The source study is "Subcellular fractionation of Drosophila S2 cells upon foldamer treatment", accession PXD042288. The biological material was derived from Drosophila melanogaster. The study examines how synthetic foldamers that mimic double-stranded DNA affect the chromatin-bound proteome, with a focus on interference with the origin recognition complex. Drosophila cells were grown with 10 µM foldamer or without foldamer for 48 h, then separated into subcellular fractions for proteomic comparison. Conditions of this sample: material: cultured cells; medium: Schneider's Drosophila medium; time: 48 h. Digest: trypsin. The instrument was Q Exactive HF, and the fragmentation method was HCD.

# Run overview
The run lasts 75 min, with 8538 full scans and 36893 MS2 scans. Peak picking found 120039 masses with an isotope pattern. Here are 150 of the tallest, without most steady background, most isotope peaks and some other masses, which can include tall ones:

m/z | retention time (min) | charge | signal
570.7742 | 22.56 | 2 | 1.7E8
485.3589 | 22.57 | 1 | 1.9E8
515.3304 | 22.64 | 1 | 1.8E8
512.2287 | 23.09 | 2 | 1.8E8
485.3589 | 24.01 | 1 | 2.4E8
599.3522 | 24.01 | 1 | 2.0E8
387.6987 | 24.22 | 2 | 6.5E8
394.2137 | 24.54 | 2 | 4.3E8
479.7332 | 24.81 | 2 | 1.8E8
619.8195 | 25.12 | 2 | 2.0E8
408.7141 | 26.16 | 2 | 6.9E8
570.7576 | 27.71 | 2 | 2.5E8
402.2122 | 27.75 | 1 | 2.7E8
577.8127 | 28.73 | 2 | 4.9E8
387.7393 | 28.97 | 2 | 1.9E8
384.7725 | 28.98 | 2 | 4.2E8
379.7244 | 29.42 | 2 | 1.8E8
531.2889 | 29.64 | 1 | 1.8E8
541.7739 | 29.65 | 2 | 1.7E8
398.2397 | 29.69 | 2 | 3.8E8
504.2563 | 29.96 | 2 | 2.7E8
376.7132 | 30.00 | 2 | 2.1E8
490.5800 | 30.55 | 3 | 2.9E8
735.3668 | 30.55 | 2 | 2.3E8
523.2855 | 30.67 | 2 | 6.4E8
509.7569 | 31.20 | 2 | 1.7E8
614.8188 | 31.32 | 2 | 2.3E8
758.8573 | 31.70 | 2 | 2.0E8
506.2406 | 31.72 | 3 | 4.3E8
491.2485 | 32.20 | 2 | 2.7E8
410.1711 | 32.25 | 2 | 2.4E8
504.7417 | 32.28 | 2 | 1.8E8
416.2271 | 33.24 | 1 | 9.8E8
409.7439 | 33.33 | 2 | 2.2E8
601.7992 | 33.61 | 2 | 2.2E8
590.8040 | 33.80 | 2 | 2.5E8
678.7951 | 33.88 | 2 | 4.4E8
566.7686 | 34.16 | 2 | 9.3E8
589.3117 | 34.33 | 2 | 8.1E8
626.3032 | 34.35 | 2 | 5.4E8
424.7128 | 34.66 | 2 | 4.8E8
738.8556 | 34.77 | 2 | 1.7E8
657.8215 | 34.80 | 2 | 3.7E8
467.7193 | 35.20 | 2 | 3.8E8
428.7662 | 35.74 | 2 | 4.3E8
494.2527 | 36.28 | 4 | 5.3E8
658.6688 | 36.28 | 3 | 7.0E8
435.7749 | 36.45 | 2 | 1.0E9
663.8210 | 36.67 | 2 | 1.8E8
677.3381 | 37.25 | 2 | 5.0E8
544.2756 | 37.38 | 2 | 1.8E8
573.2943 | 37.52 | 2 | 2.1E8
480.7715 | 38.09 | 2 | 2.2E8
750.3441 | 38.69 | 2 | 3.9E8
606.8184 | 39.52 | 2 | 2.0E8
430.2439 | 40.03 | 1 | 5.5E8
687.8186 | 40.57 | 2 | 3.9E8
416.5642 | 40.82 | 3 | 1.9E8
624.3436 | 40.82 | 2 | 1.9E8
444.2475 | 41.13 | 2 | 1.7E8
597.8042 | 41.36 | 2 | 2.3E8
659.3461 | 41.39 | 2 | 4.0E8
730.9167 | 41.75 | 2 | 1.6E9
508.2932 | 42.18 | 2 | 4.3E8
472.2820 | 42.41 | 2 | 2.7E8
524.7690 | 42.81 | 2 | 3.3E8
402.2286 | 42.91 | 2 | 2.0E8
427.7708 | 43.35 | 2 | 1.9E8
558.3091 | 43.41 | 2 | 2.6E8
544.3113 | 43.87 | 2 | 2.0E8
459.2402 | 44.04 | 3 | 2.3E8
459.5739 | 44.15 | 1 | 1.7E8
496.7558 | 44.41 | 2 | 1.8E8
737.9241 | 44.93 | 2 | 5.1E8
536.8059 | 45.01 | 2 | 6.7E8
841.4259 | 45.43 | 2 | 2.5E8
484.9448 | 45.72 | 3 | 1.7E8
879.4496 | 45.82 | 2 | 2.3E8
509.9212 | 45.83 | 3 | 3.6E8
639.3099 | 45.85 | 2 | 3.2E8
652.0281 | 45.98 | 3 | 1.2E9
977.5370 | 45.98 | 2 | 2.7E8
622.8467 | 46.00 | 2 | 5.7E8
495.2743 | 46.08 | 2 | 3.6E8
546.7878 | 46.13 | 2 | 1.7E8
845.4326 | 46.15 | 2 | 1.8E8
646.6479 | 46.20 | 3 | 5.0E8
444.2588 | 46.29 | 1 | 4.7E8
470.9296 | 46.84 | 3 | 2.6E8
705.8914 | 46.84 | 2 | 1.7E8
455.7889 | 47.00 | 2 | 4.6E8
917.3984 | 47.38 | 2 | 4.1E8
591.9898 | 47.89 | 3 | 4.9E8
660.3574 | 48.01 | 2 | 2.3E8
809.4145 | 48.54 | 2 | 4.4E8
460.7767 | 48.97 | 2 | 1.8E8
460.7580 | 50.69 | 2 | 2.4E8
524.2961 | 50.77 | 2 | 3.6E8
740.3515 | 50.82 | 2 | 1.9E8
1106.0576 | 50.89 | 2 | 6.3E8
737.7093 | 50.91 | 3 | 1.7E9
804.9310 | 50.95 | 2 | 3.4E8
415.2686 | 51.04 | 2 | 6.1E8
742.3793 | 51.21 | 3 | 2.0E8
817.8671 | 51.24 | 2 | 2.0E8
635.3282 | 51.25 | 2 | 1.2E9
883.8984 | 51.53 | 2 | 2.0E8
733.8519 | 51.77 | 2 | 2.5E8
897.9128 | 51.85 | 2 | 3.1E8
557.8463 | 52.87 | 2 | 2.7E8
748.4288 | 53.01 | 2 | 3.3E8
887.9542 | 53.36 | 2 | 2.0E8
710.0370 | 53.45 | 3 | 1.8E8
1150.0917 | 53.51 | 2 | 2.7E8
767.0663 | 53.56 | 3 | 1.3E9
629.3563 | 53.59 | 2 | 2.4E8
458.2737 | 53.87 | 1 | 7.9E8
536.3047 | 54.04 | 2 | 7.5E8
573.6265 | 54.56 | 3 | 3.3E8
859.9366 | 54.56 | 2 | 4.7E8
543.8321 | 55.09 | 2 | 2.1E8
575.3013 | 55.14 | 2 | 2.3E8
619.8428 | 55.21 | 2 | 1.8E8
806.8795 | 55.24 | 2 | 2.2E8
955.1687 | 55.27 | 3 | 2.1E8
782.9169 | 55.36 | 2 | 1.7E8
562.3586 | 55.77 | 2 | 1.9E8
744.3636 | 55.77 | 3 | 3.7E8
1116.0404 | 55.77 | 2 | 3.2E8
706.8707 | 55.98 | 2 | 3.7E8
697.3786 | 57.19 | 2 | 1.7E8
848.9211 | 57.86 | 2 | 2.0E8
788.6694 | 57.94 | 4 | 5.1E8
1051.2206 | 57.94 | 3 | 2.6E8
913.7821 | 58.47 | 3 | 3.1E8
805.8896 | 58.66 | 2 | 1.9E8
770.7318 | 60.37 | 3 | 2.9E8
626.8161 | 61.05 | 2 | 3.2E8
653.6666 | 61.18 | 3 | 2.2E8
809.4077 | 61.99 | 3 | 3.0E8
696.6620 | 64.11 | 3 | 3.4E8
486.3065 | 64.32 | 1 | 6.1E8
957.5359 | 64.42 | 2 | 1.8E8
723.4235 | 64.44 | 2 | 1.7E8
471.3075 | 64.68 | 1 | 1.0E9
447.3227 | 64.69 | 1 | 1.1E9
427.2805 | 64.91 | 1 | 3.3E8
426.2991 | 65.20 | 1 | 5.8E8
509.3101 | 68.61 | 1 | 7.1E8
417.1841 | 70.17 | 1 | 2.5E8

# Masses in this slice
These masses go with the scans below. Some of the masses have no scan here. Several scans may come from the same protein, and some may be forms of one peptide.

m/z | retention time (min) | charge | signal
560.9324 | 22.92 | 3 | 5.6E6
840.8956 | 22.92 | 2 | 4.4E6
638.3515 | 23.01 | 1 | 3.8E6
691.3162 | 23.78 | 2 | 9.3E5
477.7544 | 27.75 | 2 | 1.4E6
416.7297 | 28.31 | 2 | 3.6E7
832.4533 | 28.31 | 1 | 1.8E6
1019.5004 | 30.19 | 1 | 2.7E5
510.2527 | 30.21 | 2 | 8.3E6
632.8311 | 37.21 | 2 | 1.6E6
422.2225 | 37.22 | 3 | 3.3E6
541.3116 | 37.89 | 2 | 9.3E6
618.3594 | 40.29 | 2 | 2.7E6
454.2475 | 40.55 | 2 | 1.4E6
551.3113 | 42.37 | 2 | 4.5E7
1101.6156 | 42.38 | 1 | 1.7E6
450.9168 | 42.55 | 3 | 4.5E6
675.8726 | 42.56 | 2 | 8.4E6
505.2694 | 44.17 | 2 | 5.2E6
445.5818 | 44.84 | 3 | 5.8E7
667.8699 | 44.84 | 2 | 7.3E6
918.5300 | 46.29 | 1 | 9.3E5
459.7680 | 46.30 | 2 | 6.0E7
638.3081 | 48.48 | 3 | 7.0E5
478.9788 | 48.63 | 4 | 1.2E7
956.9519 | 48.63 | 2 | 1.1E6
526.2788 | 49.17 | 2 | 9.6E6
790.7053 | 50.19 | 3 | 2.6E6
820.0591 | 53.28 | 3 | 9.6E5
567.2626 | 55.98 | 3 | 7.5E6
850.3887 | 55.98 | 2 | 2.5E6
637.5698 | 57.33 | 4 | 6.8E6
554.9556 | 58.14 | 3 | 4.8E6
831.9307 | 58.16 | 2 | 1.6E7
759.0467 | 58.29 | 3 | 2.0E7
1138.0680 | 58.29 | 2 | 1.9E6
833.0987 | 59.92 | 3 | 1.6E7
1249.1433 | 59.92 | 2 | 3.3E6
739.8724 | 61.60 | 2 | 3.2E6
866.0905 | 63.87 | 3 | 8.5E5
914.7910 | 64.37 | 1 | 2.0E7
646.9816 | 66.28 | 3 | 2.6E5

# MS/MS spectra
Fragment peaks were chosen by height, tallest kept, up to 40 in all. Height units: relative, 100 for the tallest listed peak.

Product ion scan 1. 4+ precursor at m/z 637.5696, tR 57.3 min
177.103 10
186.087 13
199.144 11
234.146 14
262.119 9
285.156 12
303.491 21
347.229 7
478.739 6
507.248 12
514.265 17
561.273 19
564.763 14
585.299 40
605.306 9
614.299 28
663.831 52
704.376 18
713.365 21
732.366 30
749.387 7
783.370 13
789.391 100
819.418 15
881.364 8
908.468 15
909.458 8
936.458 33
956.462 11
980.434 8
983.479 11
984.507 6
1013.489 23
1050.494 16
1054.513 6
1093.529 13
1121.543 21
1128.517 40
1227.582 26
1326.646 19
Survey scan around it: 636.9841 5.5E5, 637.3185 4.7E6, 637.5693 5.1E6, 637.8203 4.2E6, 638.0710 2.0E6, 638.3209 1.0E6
Marked peaks: 234.146 -> y2+ +SK, 347.229 -> y3+ +L, 605.306 -> y5+ +EE, 704.376 -> y6+ +V, 819.418 -> y7+ +D, 956.462 -> y8+ +H, 478.739 -> y8++, 1013.489 -> y9+ +G, 507.248 -> y9++, 1128.517 -> y10+ +D, 564.763 -> y10++, 1227.582 -> y11+ +V, 614.299 -> y11++, 1326.646 -> y12+ +V, 663.831 -> y12++, 713.365 -> y13++ +V, 514.265 -> b4+, 585.299 -> b5+ +A, 732.366 -> b6+ +F, 789.391 -> b7+ +G, 936.458 -> b8+ +F, 1050.494 -> b9+ +N, 1121.543 -> b10+ +A, 561.273 -> b10++, 908.468 -> a8+, 186.087 -> internal NA, 199.144 -> internal VV, 262.119 -> internal FN, 285.156 -> internal NAV
Putative peptide: DRLEAFGFNAVVVDGHDVEELSK at M+1
Posterior probability: 99%
Protein: transketolase (Tkt, Q9VHN7)

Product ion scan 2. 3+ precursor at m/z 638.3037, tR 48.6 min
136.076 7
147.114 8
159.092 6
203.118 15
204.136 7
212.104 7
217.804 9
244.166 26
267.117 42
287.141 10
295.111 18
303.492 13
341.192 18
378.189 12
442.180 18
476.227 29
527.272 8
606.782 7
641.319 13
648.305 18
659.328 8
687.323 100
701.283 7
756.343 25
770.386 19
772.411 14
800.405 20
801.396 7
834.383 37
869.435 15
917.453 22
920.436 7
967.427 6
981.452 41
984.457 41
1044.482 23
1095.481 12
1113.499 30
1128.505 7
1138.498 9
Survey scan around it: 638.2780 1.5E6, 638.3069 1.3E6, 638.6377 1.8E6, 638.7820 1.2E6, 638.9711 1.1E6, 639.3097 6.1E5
Marked peaks: 147.114 -> y1+ +K, 204.136 -> y2+ +G, 341.192 -> y3+ +H, 527.272 -> y4+ +W, 641.319 -> y5+ +N, 756.343 -> y6+ +D, 869.435 -> y7+ +L, 984.457 -> y8+ +D, 1113.499 -> y9+ +E, 476.227 -> b4+, 287.141 -> b5++ +P, 687.323 -> b6+ +N, 800.405 -> b7+ +I, 1044.482 -> b9+ +ED, 967.427 -> y8-NH3+, 1095.481 -> y9-H2O+, 659.328 -> a6+, 772.411 -> a7+, 212.104 -> internal PN, 159.092 -> W immonium
Putative peptide: GRDFPNIEDLDNWHGK
Posterior probability: 99%
Protein: transketolase (Tkt, Q9VHN7)

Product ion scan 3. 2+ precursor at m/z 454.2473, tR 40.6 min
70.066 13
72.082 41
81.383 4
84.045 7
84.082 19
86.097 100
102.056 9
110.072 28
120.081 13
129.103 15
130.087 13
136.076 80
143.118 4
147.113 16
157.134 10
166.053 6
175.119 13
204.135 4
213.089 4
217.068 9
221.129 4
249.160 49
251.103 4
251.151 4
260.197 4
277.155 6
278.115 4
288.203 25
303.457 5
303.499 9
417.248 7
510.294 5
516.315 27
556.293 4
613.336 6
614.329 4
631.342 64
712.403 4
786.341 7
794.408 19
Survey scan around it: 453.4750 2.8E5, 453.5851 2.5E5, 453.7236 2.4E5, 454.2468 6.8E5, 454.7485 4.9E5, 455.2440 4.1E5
Marked peaks: 175.119 -> y1+ +R, 288.203 -> y2+ +I, 417.248 -> y3+ +E, 516.315 -> y4+ +V, 631.342 -> y5+ +D, 794.408 -> y6+ +Y, 277.155 -> b2+ +LY, 613.336 -> y5-H2O+, 249.160 -> a2+, 72.082 -> V immonium, 84.045 -> E-H2O immonium, 86.097 -> L/I immonium, 102.056 -> E immonium, 136.076 -> Y immonium
Putative peptide: LYDVEIR
Posterior probability: 50%
Other candidates: LYDVELR (50%)
Leucine and isoleucine cannot be told apart here.
Protein: LD39455p (Dmel\CG1951, Q9VAR0)

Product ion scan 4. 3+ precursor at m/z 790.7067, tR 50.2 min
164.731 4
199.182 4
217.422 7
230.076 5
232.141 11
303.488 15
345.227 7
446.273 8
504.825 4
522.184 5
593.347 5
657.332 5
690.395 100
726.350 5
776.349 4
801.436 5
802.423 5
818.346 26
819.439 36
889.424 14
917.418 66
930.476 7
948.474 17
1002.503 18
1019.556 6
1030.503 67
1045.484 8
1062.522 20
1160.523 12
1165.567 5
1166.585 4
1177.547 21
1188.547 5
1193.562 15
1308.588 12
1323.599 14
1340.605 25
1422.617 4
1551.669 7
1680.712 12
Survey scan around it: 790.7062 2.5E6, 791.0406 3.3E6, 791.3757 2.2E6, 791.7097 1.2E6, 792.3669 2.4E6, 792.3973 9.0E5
Marked peaks: 232.141 -> y2+ +GR, 345.227 -> y3+ +I, 446.273 -> y4+ +T, 593.347 -> y5+ +F, 690.395 -> y6+ +P, 819.439 -> y7+ +E, 948.474 -> y8+ +E, 1062.522 -> y9+ +N, 1177.547 -> y10+ +D, 1340.605 -> y11+ +Y, 657.332 -> b6+, 818.346 -> b7+ +C[+58.0055], 917.418 -> b8+ +V, 1030.503 -> b9+ +I, 1193.562 -> b10+ +Y, 1308.588 -> b11+ +D, 1422.617 -> b12+ +N, 1551.669 -> b13+ +E, 776.349 -> b13++, 1680.712 -> b14+ +E, 801.436 -> y7-H2O+, 802.423 -> y7-NH3+, 930.476 -> y8-H2O+, 1045.484 -> y9-NH3+, 1160.523 -> y10-NH3+, 1323.599 -> y11-NH3+, 889.424 -> a8+, 1002.503 -> a9+, 1165.567 -> a10+, 230.076 -> internal DN, 522.184 -> internal YDNE
Putative peptide: TSRPNTC[+58.0055]VIYDNEEPFTIGR
Posterior probability: 90%
Protein: transketolase (Tkt, Q9VHN7)

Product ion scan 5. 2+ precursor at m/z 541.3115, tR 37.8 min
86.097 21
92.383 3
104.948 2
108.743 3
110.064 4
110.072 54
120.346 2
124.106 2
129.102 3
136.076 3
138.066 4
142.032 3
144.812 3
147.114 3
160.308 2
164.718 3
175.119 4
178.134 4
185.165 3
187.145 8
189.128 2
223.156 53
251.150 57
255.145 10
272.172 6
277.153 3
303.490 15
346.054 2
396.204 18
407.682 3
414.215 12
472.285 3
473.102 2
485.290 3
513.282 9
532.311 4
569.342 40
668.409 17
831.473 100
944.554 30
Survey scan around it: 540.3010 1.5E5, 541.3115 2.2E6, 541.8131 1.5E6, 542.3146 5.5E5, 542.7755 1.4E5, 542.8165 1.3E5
Marked peaks: 175.119 -> y1+ +R, 272.172 -> y2+ +P, 472.285 -> y4+ +TV, 569.342 -> y5+ +P, 668.409 -> y6+ +V, 831.473 -> y7+ +Y, 944.554 -> y8+ +L, 251.150 -> b2+ +HL, 414.215 -> b3+ +Y, 513.282 -> b4+ +V, 255.145 -> y2-NH3+, 396.204 -> b3-H2O+, 223.156 -> a2+, 485.290 -> a4+, 532.311 -> parent-H2O++, 277.153 -> internal LY, 86.097 -> L/I immonium, 110.072 -> H immonium, 136.076 -> Y immonium
Putative peptide: HLYVPTVPR
Posterior probability: 99%
Protein: transketolase (Tkt, Q9VHN7)

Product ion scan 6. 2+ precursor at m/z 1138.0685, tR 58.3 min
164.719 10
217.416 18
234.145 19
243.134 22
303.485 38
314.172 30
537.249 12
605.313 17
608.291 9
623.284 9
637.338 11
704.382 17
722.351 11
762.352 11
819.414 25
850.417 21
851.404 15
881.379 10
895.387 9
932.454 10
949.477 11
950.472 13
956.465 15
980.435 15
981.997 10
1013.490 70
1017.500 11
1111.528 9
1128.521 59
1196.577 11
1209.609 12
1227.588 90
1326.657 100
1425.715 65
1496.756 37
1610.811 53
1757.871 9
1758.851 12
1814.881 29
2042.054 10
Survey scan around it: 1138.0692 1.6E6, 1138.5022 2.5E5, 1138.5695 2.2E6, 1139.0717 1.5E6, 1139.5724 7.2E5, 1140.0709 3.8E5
Marked peaks: 234.145 -> y2+ +SK, 605.313 -> y5+ +EEL, 704.382 -> y6+ +V, 819.414 -> y7+ +D, 956.465 -> y8+ +H, 1013.490 -> y9+ +G, 1128.521 -> y10+ +D, 1227.588 -> y11+ +V, 1326.657 -> y12+ +V, 1425.715 -> y13+ +V, 1496.756 -> y14+ +A, 1610.811 -> y15+ +N, 1757.871 -> y16+ +F, 1814.881 -> y17+ +G, 243.134 -> b2+ +LE, 314.172 -> b3+ +A, 850.417 -> b8+, 949.477 -> b9+ +V, 762.352 -> b7-NH3+, 932.454 -> b9-NH3+
Putative peptide: LEAFGFNAVVVDGHDVEELSK
Posterior probability: 99%
Protein: transketolase (Tkt, Q9VHN7)

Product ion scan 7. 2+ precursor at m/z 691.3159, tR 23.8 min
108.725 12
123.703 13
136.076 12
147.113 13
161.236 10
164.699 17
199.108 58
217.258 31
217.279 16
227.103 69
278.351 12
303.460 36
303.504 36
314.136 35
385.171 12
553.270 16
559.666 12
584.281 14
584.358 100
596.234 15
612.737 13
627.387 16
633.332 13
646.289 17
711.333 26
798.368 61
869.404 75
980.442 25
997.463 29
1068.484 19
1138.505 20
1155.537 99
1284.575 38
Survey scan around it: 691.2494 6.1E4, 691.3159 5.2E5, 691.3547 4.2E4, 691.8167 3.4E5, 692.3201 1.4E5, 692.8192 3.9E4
Marked peaks: 147.113 -> y1+ +K, 553.270 -> y4+ +NYE, 711.333 -> y6+ +GT, 798.368 -> y7+ +S, 869.404 -> y8+ +A, 997.463 -> y9+ +Q, 1155.537 -> y11+ +SA, 1284.575 -> y12+ +E, 227.103 -> b2+ +PE, 314.136 -> b3+ +S, 385.171 -> b4+ +A, 980.442 -> y9-NH3+, 1138.505 -> y11-NH3+, 199.108 -> a2+, 136.076 -> Y immonium
Putative peptide: PESAQASGTNYEK
Posterior probability: 99%
Protein: Alanine--tRNA ligase, cytoplasmic (AlaRS, Q9VLM8)

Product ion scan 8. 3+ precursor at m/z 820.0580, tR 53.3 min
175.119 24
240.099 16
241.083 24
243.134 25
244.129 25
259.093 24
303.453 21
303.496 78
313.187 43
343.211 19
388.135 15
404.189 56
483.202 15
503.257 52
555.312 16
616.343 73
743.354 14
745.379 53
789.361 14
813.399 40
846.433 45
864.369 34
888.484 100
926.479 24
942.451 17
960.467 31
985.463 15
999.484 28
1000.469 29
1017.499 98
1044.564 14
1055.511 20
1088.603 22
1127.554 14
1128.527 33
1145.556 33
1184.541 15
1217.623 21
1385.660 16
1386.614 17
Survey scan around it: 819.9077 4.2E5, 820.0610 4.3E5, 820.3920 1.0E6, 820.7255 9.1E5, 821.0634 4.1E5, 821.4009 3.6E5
Marked peaks: no assignments
Putative peptide: unassigned

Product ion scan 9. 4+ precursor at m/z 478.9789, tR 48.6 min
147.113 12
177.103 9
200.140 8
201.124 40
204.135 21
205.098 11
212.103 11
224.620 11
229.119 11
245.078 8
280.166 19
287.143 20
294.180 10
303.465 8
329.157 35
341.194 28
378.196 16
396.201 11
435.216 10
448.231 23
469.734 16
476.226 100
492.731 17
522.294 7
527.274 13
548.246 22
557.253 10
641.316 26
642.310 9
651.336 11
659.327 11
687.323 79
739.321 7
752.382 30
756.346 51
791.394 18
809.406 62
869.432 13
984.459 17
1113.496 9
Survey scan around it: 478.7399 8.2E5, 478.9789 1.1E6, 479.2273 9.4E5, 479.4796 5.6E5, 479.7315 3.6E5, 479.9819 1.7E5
Same neutral mass as scan 2, in a different charge state and at about the same time. Recurring here: scan 2's y2+, y3+, y4+, y5+, y6+, y7+, y8+ and y9+.
Marked peaks: 147.113 -> y1+ +K, 204.135 -> y2+ +G, 341.194 -> y3+ +H, 527.274 -> y4+ +W, 641.316 -> y5+ +N, 756.346 -> y6+ +D, 869.432 -> y7+ +L, 435.216 -> y7++, 984.459 -> y8+ +D, 492.731 -> y8++, 1113.496 -> y9+ +E, 557.253 -> y9++, 329.157 -> b3+ +GRD, 476.226 -> b4+ +F, 287.143 -> b5++ +P, 687.323 -> b6+ +N, 739.321 -> y6-NH3+, 548.246 -> y9-H2O++, 448.231 -> a4+, 659.327 -> a6+, 201.124 -> internal DL-CO, 212.103 -> internal PN, 229.119 -> internal DL, 245.078 -> internal ED
Putative peptide: GRDFPNIEDLDNWHGK
Posterior probability: 99%
Protein: transketolase (Tkt, Q9VHN7)

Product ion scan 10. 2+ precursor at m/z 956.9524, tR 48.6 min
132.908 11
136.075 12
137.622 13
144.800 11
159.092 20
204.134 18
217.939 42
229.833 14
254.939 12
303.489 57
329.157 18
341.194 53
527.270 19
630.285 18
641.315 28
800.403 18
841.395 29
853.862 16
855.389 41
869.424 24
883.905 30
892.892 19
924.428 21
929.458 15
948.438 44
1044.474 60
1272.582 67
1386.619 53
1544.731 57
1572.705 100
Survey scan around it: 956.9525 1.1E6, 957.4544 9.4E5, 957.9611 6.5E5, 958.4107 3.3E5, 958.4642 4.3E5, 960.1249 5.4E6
The same neutral mass as scan 2, in a different charge state and at about the same time. Recurring here: scan 2's b7+, b9+, y2+, y3+, y4+, y5+ and y7+.
Marked peaks: 204.134 -> y2+ +GK, 341.194 -> y3+ +H, 527.270 -> y4+ +W, 641.315 -> y5+ +N, 869.424 -> y7+ +LD, 329.157 -> b3+ +GRD, 800.403 -> b7+, 1044.474 -> b9+ +ED, 1272.582 -> b11+ +LD, 1386.619 -> b12+ +N, 1572.705 -> b13+ +W, 855.389 -> b14++ +H, 883.905 -> b15++ +G, 948.438 -> parent-NH3++, 159.092 -> W immonium
Putative peptide: GRDFPNIEDLDNWHGK
Posterior probability: 99%
Protein: transketolase (Tkt, Q9VHN7)

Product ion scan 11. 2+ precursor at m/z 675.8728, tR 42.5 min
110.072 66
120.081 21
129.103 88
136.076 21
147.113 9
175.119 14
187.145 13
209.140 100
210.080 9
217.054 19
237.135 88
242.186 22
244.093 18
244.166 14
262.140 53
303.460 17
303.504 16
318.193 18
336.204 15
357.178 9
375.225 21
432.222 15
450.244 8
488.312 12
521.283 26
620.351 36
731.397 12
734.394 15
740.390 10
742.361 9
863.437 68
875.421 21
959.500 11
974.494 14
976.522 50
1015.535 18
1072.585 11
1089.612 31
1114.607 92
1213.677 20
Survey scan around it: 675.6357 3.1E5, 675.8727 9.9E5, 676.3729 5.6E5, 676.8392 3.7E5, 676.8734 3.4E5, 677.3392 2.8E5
Marked peaks: 262.140 -> y2+ +KD, 375.225 -> y3+ +L, 488.312 -> y4+ +I, 731.397 -> y6+ +NE, 1015.535 -> y9+ +NAV, 1114.607 -> y10+ +V, 1213.677 -> y11+ +V, 237.135 -> b2+ +HV, 336.204 -> b3+ +V, 450.244 -> b4+ +N, 521.283 -> b5+ +A, 620.351 -> b6+ +V, 734.394 -> b7+ +N, 863.437 -> b8+ +E, 432.222 -> b8++, 976.522 -> b9+ +I, 1089.612 -> b10+ +L, 318.193 -> b3-H2O+, 959.500 -> b9-NH3+, 1072.585 -> b10-NH3+, 209.140 -> a2+, 242.186 -> internal LK, 244.093 -> internal NE, 357.178 -> internal NEI, 110.072 -> H immonium
Putative peptide: HVVNAVNEILKD
Posterior probability: 99%
Protein: transketolase (Tkt, Q9VHN7)

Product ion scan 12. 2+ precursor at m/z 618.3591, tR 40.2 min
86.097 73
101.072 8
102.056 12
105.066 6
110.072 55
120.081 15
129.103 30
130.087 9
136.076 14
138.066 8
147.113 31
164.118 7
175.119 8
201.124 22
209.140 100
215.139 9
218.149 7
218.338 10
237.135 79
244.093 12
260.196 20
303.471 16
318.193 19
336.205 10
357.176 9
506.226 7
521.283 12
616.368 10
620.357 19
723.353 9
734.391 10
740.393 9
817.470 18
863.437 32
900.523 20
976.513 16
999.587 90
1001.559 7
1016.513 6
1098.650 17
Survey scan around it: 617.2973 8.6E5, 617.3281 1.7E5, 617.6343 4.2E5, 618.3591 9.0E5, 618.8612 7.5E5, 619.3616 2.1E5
Relative to scan 11, this peptide measures about 115.03 Da lighter. The peaks in common include scan 11's b2+, b3+, b5+, b6+, b7+, b8+ and b9+. Shifted by that mass: that scan's y2+ to 147.113 (y1+ here), y3+ to 260.196 (y2+ here), y6+ to 616.368 (y5+ here), y9+ to 900.523 (y8+ here), y10+ to 999.587 (y9+ here).
Marked peaks: 147.113 -> y1+ +K, 260.196 -> y2+ +L, 616.368 -> y5+ +NEI, 900.523 -> y8+ +NAV, 999.587 -> y9+ +V, 1098.650 -> y10+ +V, 237.135 -> b2+ +HV, 336.205 -> b3+ +V, 521.283 -> b5+ +NA, 620.357 -> b6+ +V, 734.391 -> b7+ +N, 863.437 -> b8+ +E, 976.513 -> b9+ +I, 129.103 -> y1-H2O+, 130.087 -> y1-NH3+, 318.193 -> b3-H2O+, 209.140 -> a2+, 244.093 -> internal NE, 357.176 -> internal NEI, 86.097 -> L/I immonium, 102.056 -> E immonium, 110.072 -> H immonium
Putative peptide: HVVNAVNEILK
Posterior probability: 99%
Protein: transketolase (Tkt, Q9VHN7)

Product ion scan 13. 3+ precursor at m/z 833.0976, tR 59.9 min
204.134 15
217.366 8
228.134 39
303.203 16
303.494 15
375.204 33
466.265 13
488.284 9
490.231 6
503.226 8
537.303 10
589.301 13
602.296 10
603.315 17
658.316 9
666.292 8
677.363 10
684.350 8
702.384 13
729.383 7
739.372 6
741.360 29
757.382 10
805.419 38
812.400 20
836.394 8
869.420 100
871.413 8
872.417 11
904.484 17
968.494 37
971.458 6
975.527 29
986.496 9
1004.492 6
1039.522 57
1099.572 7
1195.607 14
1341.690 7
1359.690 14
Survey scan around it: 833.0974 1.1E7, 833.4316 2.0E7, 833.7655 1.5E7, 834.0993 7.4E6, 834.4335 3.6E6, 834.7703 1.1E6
Marked peaks: 204.134 -> y2+ +GK, 303.203 -> y3+ +V, 466.265 -> y4+ +Y, 537.303 -> y5+ +A, 741.360 -> y7+ +GM(ox), 812.400 -> y8+ +A, 869.420 -> y9+ +G, 968.494 -> y10+ +V, 1039.522 -> y11+ +A, 1195.607 -> y13+ +GV, 228.134 -> b2+ +LN, 375.204 -> b3+ +F, 488.284 -> b4+ +I, 603.315 -> b5+ +D, 702.384 -> b6+ +V, 1004.492 -> b10+, 1359.690 -> b14+, 677.363 -> y7-CH4SO+, 805.419 -> y9-CH4SO+, 904.484 -> y10-CH4SO+, 975.527 -> y11-CH4SO+, 986.496 -> b10-H2O+, 1099.572 -> b11-H2O+, 1341.690 -> b14-H2O+, 490.231 -> internal NFID
Putative peptide: LNFIDVGTGSLGQGVAVGAGM(ox)AYVGK
Posterior probability: 99%
Protein: transketolase (Tkt, Q9VHN7)

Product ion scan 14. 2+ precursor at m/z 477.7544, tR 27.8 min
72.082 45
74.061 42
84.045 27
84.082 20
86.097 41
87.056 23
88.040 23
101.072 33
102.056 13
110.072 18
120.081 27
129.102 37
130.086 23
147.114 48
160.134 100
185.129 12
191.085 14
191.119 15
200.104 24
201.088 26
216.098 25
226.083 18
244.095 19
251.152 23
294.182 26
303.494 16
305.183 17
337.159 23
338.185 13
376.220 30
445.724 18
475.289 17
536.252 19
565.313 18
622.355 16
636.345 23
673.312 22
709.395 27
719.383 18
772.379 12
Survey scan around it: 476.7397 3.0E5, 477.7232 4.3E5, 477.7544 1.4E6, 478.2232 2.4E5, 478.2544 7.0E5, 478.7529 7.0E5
Marked peaks: 251.152 -> b2+ +IH, 338.185 -> b3+ +S, 565.313 -> b5+ +IN, 636.345 -> b6+ +A, 200.104 -> y2-H2O+, 201.088 -> y2-NH3+, 719.383 -> b7-H2O+, 74.061 -> T immonium, 84.045 -> Q-NH3 immonium, 86.097 -> L/I immonium, 87.056 -> N immonium, 101.072 -> Q immonium, 110.072 -> H immonium
Putative peptide: IHSINATQA
Posterior probability: 60%
Protein: transketolase (Tkt, Q9VHN7), if the peptide is right

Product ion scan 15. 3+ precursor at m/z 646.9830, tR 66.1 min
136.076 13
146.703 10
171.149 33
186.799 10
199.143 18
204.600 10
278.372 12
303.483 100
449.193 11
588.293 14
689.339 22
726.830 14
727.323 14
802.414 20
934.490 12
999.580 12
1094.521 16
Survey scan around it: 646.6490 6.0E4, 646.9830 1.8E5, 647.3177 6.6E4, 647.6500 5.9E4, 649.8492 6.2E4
Marked peaks: no assignments
Putative peptide: no confident match

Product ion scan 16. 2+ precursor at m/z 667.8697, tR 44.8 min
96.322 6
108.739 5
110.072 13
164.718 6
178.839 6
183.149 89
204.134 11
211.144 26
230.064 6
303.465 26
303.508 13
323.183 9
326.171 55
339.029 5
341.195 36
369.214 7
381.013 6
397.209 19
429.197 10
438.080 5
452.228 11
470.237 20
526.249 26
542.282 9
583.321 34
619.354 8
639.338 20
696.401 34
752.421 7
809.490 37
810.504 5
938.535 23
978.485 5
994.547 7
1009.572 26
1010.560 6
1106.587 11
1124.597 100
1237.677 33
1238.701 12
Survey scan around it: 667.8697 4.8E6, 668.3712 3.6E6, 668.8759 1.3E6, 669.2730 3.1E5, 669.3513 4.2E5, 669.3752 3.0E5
Marked peaks: 204.134 -> y2+ +GK, 341.195 -> y3+ +H, 470.237 -> y4+ +E, 583.321 -> y5+ +I, 696.401 -> y6+ +I, 809.490 -> y7+ +L, 938.535 -> y8+ +E, 1009.572 -> y9+ +A, 1124.597 -> y10+ +D, 1237.677 -> y11+ +L, 619.354 -> y11++, 211.144 -> b2+ +PL, 326.171 -> b3+ +D, 397.209 -> b4+ +A, 526.249 -> b5+ +E, 639.338 -> b6+ +L, 752.421 -> b7+ +I, 994.547 -> b9+ +IE, 323.183 -> y3-H2O+, 452.228 -> y4-H2O+, 1106.587 -> y10-H2O+, 183.149 -> a2+, 369.214 -> a4+, 429.197 -> internal LDAE, 110.072 -> H immonium
Putative peptide: PLDAELIIEHGK
Posterior probability: 99%
Protein: transketolase (Tkt, Q9VHN7)

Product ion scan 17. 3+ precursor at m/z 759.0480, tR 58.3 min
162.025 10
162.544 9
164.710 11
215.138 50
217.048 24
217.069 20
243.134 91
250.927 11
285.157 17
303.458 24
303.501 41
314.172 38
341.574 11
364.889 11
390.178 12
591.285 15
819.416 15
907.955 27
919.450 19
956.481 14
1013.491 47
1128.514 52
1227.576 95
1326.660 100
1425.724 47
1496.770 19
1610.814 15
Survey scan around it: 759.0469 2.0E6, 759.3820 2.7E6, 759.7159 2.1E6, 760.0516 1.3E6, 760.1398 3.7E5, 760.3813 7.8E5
Same neutral mass as scan 6, at another charge and at about the same time. The peaks in common include that scan's y8+, y9+, y10+, y11+, y12+, y13+, y14+ and y15+.
Marked peaks: 819.416 -> y7+, 956.481 -> y8+ +H, 1013.491 -> y9+ +G, 1128.514 -> y10+ +D, 1227.576 -> y11+ +V, 1326.660 -> y12+ +V, 1425.724 -> y13+ +V, 1496.770 -> y14+ +A, 1610.814 -> y15+ +N, 907.955 -> y17++ +GF, 243.134 -> b2+ +LE, 314.172 -> b3+ +A, 215.138 -> a2+, 285.157 -> internal NAV, 390.178 -> internal GFNA
Putative peptide: LEAFGFNAVVVDGHDVEELSK
Posterior probability: 99%
Protein: transketolase (Tkt, Q9VHN7)

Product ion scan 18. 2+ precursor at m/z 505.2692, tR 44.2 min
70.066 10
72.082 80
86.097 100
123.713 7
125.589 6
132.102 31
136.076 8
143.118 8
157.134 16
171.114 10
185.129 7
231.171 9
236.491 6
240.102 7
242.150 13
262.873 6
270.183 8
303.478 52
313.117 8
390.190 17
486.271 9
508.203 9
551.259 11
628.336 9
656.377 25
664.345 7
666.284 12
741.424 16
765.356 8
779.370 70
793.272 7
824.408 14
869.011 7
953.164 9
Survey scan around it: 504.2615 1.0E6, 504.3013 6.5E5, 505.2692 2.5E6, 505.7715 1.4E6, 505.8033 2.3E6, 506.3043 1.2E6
Marked peaks: no assignments
Putative peptide: no peptide assigned

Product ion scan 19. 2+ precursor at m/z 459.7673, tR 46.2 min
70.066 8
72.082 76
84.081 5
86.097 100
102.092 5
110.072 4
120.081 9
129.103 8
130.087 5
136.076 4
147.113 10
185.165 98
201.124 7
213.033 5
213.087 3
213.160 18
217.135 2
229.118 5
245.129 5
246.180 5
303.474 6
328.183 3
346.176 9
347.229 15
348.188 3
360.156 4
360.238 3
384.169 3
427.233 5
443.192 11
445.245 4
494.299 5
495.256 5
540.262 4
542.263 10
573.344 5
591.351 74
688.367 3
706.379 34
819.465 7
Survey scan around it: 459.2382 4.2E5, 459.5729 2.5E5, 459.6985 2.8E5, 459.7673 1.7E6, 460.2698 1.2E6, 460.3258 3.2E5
Marked peaks: 147.113 -> y1+ +K, 246.180 -> y2+ +V, 347.229 -> y3+ +T, 494.299 -> y4+ +F, 591.351 -> y5+ +P, 706.379 -> y6+ +D, 819.465 -> y7+ +I, 213.160 -> b2+ +VI, 328.183 -> b3+ +D, 129.103 -> y1-H2O+, 130.087 -> y1-NH3+, 573.344 -> y5-H2O+, 688.367 -> y6-H2O+, 185.165 -> a2+, 201.124 -> internal TV, 213.087 -> internal DP, 217.135 -> internal PF-CO, 229.118 -> internal ID, 245.129 -> internal PF, 346.176 -> internal PFT, 360.156 -> internal DPF, 445.245 -> internal PFTV, 70.066 -> P immonium, 72.082 -> V immonium, 84.081 -> K-NH3 immonium, 86.097 -> L/I immonium, 120.081 -> F immonium
Putative peptide: VIDPFTVK
Posterior probability: 99%
Protein: transketolase (Tkt, Q9VHN7)

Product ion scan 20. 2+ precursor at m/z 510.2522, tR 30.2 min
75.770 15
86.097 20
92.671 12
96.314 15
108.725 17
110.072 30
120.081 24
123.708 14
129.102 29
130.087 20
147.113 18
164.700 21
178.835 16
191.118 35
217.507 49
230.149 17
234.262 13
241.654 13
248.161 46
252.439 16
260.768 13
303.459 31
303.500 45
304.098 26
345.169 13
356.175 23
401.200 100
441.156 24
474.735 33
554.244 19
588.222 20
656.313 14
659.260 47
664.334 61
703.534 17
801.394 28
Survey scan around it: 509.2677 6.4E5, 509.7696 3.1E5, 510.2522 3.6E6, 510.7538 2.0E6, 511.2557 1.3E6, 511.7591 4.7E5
Marked peaks: 147.113 -> y1+ +K, 248.161 -> y2+ +T, 664.334 -> y6+, 801.394 -> y7+ +H, 401.200 -> y7++, 474.735 -> y8++ +F, 356.175 -> b3+ +AFH, 588.222 -> b5+ +C[+58.0055]A, 659.260 -> b6+ +A, 129.102 -> y1-H2O+, 130.087 -> y1-NH3+, 230.149 -> y2-H2O+, 191.118 -> a2+, 304.098 -> internal C[+58.0055]AA, 441.156 -> internal HC[+58.0055]AA, 86.097 -> L/I immonium, 110.072 -> H immonium, 120.081 -> F immonium
Putative peptide: AFHC[+58.0055]AAITK
Posterior probability: 90%
Protein: transketolase (Tkt, Q9VHN7)

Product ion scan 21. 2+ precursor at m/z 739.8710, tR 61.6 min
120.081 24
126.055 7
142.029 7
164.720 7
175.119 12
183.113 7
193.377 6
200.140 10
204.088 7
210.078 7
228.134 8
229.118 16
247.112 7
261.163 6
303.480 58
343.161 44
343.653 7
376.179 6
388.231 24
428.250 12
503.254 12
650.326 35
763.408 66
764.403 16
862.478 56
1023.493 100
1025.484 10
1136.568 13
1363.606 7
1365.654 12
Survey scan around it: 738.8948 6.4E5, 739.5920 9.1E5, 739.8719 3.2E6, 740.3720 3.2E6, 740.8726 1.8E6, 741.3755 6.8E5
Marked peaks: 175.119 -> y1+ +R, 388.231 -> y3+ +VN, 503.254 -> y4+ +D, 650.326 -> y5+ +F, 763.408 -> y6+ +I, 862.478 -> y7+ +V, 1023.493 -> y8+ +C[+58.0055], 1136.568 -> y9+ +L, 1365.654 -> y11+ +DN, 229.118 -> b2+ +LD, 343.161 -> b3+ +N, 200.140 -> internal NL-CO, 228.134 -> internal NL, 120.081 -> F immonium
Putative peptide: LDNLC[+58.0055]VIFDVNR
Posterior probability: 90%
Protein: transketolase (Tkt, Q9VHN7)

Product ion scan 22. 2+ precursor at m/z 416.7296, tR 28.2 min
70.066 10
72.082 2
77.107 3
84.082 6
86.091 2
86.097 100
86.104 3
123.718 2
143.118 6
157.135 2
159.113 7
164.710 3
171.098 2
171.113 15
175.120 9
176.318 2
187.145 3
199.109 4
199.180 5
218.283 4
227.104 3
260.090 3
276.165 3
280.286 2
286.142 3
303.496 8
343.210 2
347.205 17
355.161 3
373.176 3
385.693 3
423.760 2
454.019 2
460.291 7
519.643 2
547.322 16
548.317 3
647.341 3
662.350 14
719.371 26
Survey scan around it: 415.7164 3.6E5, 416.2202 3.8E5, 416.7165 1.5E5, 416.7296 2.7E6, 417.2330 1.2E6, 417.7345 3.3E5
Marked peaks: 175.120 -> y1+ +R, 276.165 -> y2+ +T, 347.205 -> y3+ +A, 460.291 -> y4+ +I, 547.322 -> y5+ +S, 662.350 -> y6+ +D, 719.371 -> y7+ +G, 171.113 -> b2+ +LG, 286.142 -> b3+ +D, 373.176 -> b4+ +S, 355.161 -> b4-H2O+, 143.118 -> a2+, 260.090 -> internal GDS, 86.097 -> L/I immonium
Putative peptide: LGDSIATR
Posterior probability: 99%
Protein: transketolase (Tkt, Q9VHN7)

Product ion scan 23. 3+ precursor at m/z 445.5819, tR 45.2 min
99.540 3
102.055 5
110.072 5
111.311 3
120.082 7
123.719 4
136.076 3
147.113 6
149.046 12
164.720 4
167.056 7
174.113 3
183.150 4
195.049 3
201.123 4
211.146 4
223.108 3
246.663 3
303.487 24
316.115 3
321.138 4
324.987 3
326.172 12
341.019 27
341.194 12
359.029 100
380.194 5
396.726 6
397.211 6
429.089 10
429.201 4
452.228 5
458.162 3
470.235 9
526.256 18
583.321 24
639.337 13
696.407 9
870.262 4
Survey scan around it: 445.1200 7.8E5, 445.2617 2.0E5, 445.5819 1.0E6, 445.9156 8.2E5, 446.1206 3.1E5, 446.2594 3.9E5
Same neutral mass as scan 16, in a different charge state and at about the same time. Shared peaks include that scan's b3+, b4+, b5+, b6+, y3+, y4+, y5+ and y6+.
Marked peaks: 147.113 -> y1+ +K, 341.194 -> y3+ +HG, 470.235 -> y4+ +E, 583.321 -> y5+ +I, 696.407 -> y6+ +I, 211.146 -> b2+ +PL, 326.172 -> b3+ +D, 397.211 -> b4+ +A, 526.256 -> b5+ +E, 639.337 -> b6+ +L, 452.228 -> y4-H2O+, 183.150 -> a2+, 316.115 -> internal DAE, 380.194 -> internal IEH, 429.201 -> internal LDAE, 102.055 -> E immonium, 110.072 -> H immonium
Putative peptide: PLDAELIIEHGK
Posterior probability: 99%
Protein: transketolase (Tkt, Q9VHN7)

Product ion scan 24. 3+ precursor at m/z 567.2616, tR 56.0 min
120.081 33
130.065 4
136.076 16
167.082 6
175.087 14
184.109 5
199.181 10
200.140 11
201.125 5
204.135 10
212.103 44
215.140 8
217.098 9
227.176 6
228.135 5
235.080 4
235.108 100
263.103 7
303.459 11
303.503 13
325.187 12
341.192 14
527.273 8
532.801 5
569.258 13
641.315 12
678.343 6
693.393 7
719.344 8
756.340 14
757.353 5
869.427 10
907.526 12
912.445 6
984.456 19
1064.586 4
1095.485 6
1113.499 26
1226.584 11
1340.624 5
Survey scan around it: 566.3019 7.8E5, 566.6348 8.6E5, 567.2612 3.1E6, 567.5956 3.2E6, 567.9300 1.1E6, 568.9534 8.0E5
Compared with scan 9, the neutral mass is about 213.12 Da lighter. Recurring here: scan 9's y2+, y3+, y4+, y5+, y6+, y7+, y8+ and y9+. Moved by the same mass: scan 9's b4+ to 263.103 (b2+ here).
Marked peaks: 204.135 -> y2+ +GK, 341.192 -> y3+ +H, 527.273 -> y4+ +W, 641.315 -> y5+ +N, 756.340 -> y6+ +D, 869.427 -> y7+ +L, 984.456 -> y8+ +D, 1113.499 -> y9+ +E, 1226.584 -> y10+ +I, 1340.624 -> y11+ +N, 719.344 -> y12++ +P, 263.103 -> b2+ +DF, 1095.485 -> y9-H2O+, 235.108 -> a2+, 184.109 -> internal PN-CO, 200.140 -> internal NI-CO, 212.103 -> internal PN, 228.135 -> internal NI, 325.187 -> internal PNI, 569.258 -> internal PNIED, 120.081 -> F immonium
Putative peptide: DFPNIEDLDNWHGK
Posterior probability: 99%
Protein: transketolase (Tkt, Q9VHN7)

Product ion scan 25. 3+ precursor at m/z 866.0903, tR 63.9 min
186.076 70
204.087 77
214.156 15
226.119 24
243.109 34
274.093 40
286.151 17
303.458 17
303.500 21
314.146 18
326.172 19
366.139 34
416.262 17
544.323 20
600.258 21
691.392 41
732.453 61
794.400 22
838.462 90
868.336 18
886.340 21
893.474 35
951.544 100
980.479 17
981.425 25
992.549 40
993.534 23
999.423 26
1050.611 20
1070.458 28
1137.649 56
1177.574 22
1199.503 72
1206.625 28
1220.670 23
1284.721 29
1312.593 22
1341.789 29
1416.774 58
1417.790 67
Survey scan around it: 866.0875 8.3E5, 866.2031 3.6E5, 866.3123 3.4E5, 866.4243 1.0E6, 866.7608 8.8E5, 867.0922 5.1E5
Marked peaks: 416.262 -> y3+ +QLR, 544.323 -> y4+ +Q, 691.392 -> y5+ +F, 838.462 -> y6+ +F, 951.544 -> y7+ +L, 1050.611 -> y8+ +V, 1137.649 -> y9+ +S, 886.340 -> b9+, 999.423 -> b10+ +I, 1070.458 -> b11+ +A, 1199.503 -> b12+ +E, 600.258 -> b12++, 1312.593 -> b13+ +I, 868.336 -> b9-H2O+
Putative peptide: SGHPTSC[+58.0055]ASIAEIM[+15.9949]SVLFFQQLR
Posterior probability: 90%
Protein: transketolase (Tkt, Q9VHN7)
Probable co-eluting peptide: AGNAPLDVVVQDVFGTK, charge 2, m/z 865.46; its peaks: 243.109 -> b3+, 314.146 -> b4+, 893.474 -> y8+, 992.549 -> y9+, 1416.774 -> y13+

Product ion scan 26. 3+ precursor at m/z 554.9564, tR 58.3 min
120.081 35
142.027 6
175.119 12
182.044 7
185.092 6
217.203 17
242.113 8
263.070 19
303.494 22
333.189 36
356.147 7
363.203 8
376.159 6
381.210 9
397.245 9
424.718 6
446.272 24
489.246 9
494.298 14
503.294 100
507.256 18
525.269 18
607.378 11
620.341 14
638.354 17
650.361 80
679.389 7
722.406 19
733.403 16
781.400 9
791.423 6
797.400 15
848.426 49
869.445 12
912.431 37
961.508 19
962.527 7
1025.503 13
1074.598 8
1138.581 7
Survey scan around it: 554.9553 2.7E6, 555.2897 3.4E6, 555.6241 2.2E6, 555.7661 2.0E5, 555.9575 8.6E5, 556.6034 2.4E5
Marked peaks: 175.119 -> y1+ +R, 333.189 -> y3+ +SA, 446.272 -> y4+ +I, 503.294 -> y5+ +G, 650.361 -> y6+ +F, 797.400 -> y7+ +M(ox), 912.431 -> y8+ +D, 1025.503 -> y9+ +I, 1138.581 -> y10+ +L, 242.113 -> b3+ +SGP, 525.269 -> b6+ +PSV, 638.354 -> b7+ +L, 733.403 -> y7-CH4SO+, 848.426 -> y8-CH4SO+, 961.508 -> y9-CH4SO+, 1074.598 -> y10-CH4SO+, 507.256 -> b6-H2O+, 620.341 -> b7-H2O+, 185.092 -> internal PS, 263.070 -> internal DM(ox), 381.210 -> internal PPSV, 397.245 -> internal PSVL, 494.298 -> internal PPSVL, 607.378 -> internal PPSVLI, 120.081 -> F immonium
Putative peptide: SGPPSVLIDM(ox)FGISAR
Posterior probability: 99%
Protein: transketolase (Tkt, Q9VHN7)

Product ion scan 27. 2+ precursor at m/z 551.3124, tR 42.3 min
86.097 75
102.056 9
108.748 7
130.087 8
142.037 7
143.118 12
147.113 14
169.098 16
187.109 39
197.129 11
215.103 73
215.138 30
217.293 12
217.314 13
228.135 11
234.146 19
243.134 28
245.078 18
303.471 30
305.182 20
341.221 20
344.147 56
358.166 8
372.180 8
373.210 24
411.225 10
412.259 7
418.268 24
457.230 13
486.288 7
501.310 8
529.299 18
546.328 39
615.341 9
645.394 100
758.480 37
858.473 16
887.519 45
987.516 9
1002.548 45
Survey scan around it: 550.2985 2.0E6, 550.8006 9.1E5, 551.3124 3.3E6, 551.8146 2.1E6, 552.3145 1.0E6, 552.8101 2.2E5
Marked peaks: 147.113 -> y1+ +K, 234.146 -> y2+ +S, 305.182 -> y3+ +A, 418.268 -> y4+ +L, 546.328 -> y5+ +Q, 645.394 -> y6+ +V, 758.480 -> y7+ +I, 887.519 -> y8+ +E, 1002.548 -> y9+ +D, 215.103 -> b2+ +VD, 344.147 -> b3+ +E, 457.230 -> b4+ +I, 130.087 -> y1-NH3+, 529.299 -> y5-NH3+, 187.109 -> a2+, 215.138 -> internal EI-CO, 228.135 -> internal VQ, 243.134 -> internal EI, 245.078 -> internal DE, 341.221 -> internal IVQ, 412.259 -> internal VQLA, 86.097 -> L/I immonium, 102.056 -> E immonium
Putative peptide: VDEIVQLASK
Posterior probability: 99%
Protein: Alanine--tRNA ligase, cytoplasmic (AlaRS, Q9VLM8)

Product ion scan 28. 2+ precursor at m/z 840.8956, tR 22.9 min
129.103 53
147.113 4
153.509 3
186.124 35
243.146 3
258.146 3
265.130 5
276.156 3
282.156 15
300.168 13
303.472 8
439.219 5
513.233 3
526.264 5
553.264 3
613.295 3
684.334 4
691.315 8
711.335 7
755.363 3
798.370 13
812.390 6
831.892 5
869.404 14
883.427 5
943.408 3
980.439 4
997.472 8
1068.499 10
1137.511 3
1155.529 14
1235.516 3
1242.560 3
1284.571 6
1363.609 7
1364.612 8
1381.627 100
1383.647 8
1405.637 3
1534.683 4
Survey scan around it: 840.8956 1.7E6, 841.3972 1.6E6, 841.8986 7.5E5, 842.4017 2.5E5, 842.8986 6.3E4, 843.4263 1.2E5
Against scan 7, this peptide measures about 299.16 Da heavier. Shared peaks include that scan's y1+, y4+, y6+, y7+, y8+, y11+ and y12+. Moved by the same mass: scan 7's b2+ to 526.264 (b6+ here), b3+ to 613.295 (b7+ here), b4+ to 684.334 (b8+ here).
Marked peaks: 147.113 -> y1+ +K, 276.156 -> y2+ +E, 439.219 -> y3+ +Y, 553.264 -> y4+ +N, 711.335 -> y6+ +GT, 798.370 -> y7+ +S, 869.404 -> y8+ +A, 1068.499 -> y10+ +AQ, 1155.529 -> y11+ +S, 1284.571 -> y12+ +E, 1381.627 -> y13+ +P, 691.315 -> y13++, 755.363 -> y14++ +K, 300.168 -> b4+, 526.264 -> b6+ +PE, 613.295 -> b7+ +S, 684.334 -> b8+ +A, 812.390 -> b9+ +Q, 883.427 -> b10+ +A, 1405.637 -> b15+, 1534.683 -> b16+ +E, 129.103 -> y1-H2O+, 258.146 -> y2-H2O+, 980.439 -> y9-NH3+, 1137.511 -> y11-H2O+, 1363.609 -> y13-H2O+, 1364.612 -> y13-NH3+, 282.156 -> b4-H2O+, 831.892 -> parent-H2O++, 186.124 -> internal GK, 243.146 -> internal GGK, 513.233 -> internal PESAQ
Putative peptide: GGGKPESAQASGTNYEK
Posterior probability: 99%
Protein: Alanine--tRNA ligase, cytoplasmic (AlaRS, Q9VLM8)

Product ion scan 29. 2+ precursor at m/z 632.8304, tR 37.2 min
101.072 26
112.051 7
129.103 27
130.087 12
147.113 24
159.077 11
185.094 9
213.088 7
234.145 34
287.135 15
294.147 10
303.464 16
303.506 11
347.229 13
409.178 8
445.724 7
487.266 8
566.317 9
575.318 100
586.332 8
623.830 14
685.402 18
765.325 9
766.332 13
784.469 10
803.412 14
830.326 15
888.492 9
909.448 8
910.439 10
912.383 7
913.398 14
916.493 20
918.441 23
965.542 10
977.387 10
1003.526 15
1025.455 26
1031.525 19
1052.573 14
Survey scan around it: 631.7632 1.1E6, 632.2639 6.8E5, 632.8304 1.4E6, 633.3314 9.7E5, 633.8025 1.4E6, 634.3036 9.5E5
Marked peaks: 147.113 -> y1+ +K, 234.145 -> y2+ +S, 347.229 -> y3+ +L, 965.542 -> y8+, 1052.573 -> y9+ +S, 575.318 -> y10++ +P, 213.088 -> b2+ +DP, 918.441 -> b8+, 1031.525 -> b9+ +L, 129.103 -> y1-H2O+, 130.087 -> y1-NH3+, 566.317 -> y10-H2O++, 185.094 -> a2+, 1003.526 -> a9+, 623.830 -> parent-H2O++
Putative peptide: DPSSDRFILSK
Posterior probability: 99%
Protein: transketolase (Tkt, Q9VHN7)

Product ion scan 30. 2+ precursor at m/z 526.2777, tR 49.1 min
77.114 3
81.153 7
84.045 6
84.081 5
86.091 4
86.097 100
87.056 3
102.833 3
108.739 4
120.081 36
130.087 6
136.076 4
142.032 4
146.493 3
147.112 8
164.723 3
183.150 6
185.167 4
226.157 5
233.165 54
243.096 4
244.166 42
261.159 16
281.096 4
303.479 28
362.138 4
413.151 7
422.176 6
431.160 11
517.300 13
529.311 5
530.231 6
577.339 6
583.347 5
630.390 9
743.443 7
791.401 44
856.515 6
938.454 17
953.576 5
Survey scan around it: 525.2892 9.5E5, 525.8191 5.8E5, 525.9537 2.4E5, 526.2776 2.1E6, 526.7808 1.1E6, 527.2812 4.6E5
Marked peaks: 147.112 -> y1+ +K, 244.166 -> y2+ +P, 517.300 -> y5+ +SSV, 630.390 -> y6+ +L, 791.401 -> y7+ +C[+58.0055], 938.454 -> y8+ +F, 261.159 -> b2+ +IF, 422.176 -> b3+ +C[+58.0055], 130.087 -> y1-NH3+, 226.157 -> y2-H2O+, 233.165 -> a2+, 362.138 -> internal C[+58.0055]LS, 84.081 -> K-NH3 immonium, 86.097 -> L/I immonium, 120.081 -> F immonium
Putative peptide: IFC[+58.0055]LSSVPK
Posterior probability: 90%
Protein: Alanine--tRNA ligase, cytoplasmic (AlaRS, Q9VLM8)

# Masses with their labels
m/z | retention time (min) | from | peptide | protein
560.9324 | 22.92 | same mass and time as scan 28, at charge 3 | GGGKPESAQASGTNYEK | AlaRS
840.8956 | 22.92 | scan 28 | GGGKPESAQASGTNYEK | AlaRS
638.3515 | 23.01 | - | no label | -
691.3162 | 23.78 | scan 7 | PESAQASGTNYEK | AlaRS
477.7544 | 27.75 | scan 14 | IHSINATQA (uncertain) | Tkt, if the peptide is right
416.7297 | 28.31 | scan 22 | LGDSIATR | Tkt
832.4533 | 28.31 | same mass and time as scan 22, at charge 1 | LGDSIATR | Tkt
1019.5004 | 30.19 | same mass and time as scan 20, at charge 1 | AFHC[+58.0055]AAITK | Tkt
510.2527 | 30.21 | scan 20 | AFHC[+58.0055]AAITK | Tkt
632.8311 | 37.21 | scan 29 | DPSSDRFILSK | Tkt
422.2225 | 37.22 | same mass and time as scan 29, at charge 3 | DPSSDRFILSK | Tkt
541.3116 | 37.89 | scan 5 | HLYVPTVPR | Tkt
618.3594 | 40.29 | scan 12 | HVVNAVNEILK | Tkt
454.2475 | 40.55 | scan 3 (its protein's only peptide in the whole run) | LYDVEIR (I or L uncertain) | LD39455p (Q9VAR0) (rests on one peptide)
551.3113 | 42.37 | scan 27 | VDEIVQLASK | AlaRS
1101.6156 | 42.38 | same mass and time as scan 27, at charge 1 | VDEIVQLASK | AlaRS
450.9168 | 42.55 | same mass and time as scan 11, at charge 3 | HVVNAVNEILKD | Tkt
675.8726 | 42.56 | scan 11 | HVVNAVNEILKD | Tkt
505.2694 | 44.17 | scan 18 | no label | -
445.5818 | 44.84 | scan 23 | PLDAELIIEHGK | Tkt
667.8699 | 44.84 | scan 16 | PLDAELIIEHGK | Tkt
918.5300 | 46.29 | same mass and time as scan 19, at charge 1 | VIDPFTVK | Tkt
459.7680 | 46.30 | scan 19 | VIDPFTVK | Tkt
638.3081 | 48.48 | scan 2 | GRDFPNIEDLDNWHGK | Tkt
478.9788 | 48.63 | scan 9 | GRDFPNIEDLDNWHGK | Tkt
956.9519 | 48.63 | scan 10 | GRDFPNIEDLDNWHGK | Tkt
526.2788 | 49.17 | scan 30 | IFC[+58.0055]LSSVPK | AlaRS
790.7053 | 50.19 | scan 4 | TSRPNTC[+58.0055]VIYDNEEPFTIGR | Tkt
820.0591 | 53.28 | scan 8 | no label | -
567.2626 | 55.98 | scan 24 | DFPNIEDLDNWHGK | Tkt
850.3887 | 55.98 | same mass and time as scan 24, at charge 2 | DFPNIEDLDNWHGK | Tkt
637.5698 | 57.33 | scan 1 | DRLEAFGFNAVVVDGHDVEELSK at M+1 | Tkt
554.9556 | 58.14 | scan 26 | SGPPSVLIDM(ox)FGISAR | Tkt
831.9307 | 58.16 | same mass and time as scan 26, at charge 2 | SGPPSVLIDM(ox)FGISAR | Tkt
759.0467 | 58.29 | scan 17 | LEAFGFNAVVVDGHDVEELSK | Tkt
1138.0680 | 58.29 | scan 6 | LEAFGFNAVVVDGHDVEELSK | Tkt
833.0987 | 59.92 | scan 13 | LNFIDVGTGSLGQGVAVGAGM(ox)AYVGK | Tkt
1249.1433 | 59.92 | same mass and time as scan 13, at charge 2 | LNFIDVGTGSLGQGVAVGAGM(ox)AYVGK | Tkt
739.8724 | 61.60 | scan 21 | LDNLC[+58.0055]VIFDVNR | Tkt
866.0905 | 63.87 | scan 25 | SGHPTSC[+58.0055]ASIAEIM[+15.9949]SVLFFQQLR | Tkt
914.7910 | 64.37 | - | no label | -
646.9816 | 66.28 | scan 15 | no label | -

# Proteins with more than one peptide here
- Scans 1, 2, 4, 5, 6, 9, 10, 11, 12, 13, 16, 17, 19, 20, 21, 22, 23, 24, 25, 26 and 29: 17 peptides of transketolase (Tkt, Q9VHN7). These scans cover residues 34-56, 64-74, 114-139, 174-185, 203-234, 247-262, 315-322, 476-495, 535-554 and 590-626 of its 626 residues. Scan 14 may belong here too.
- Scans 7, 27, 28 and 30: 4 peptides of Alanine--tRNA ligase, cytoplasmic (AlaRS, Q9VLM8). These scans cover residues 901-909 and 933-959 of its 966 residues.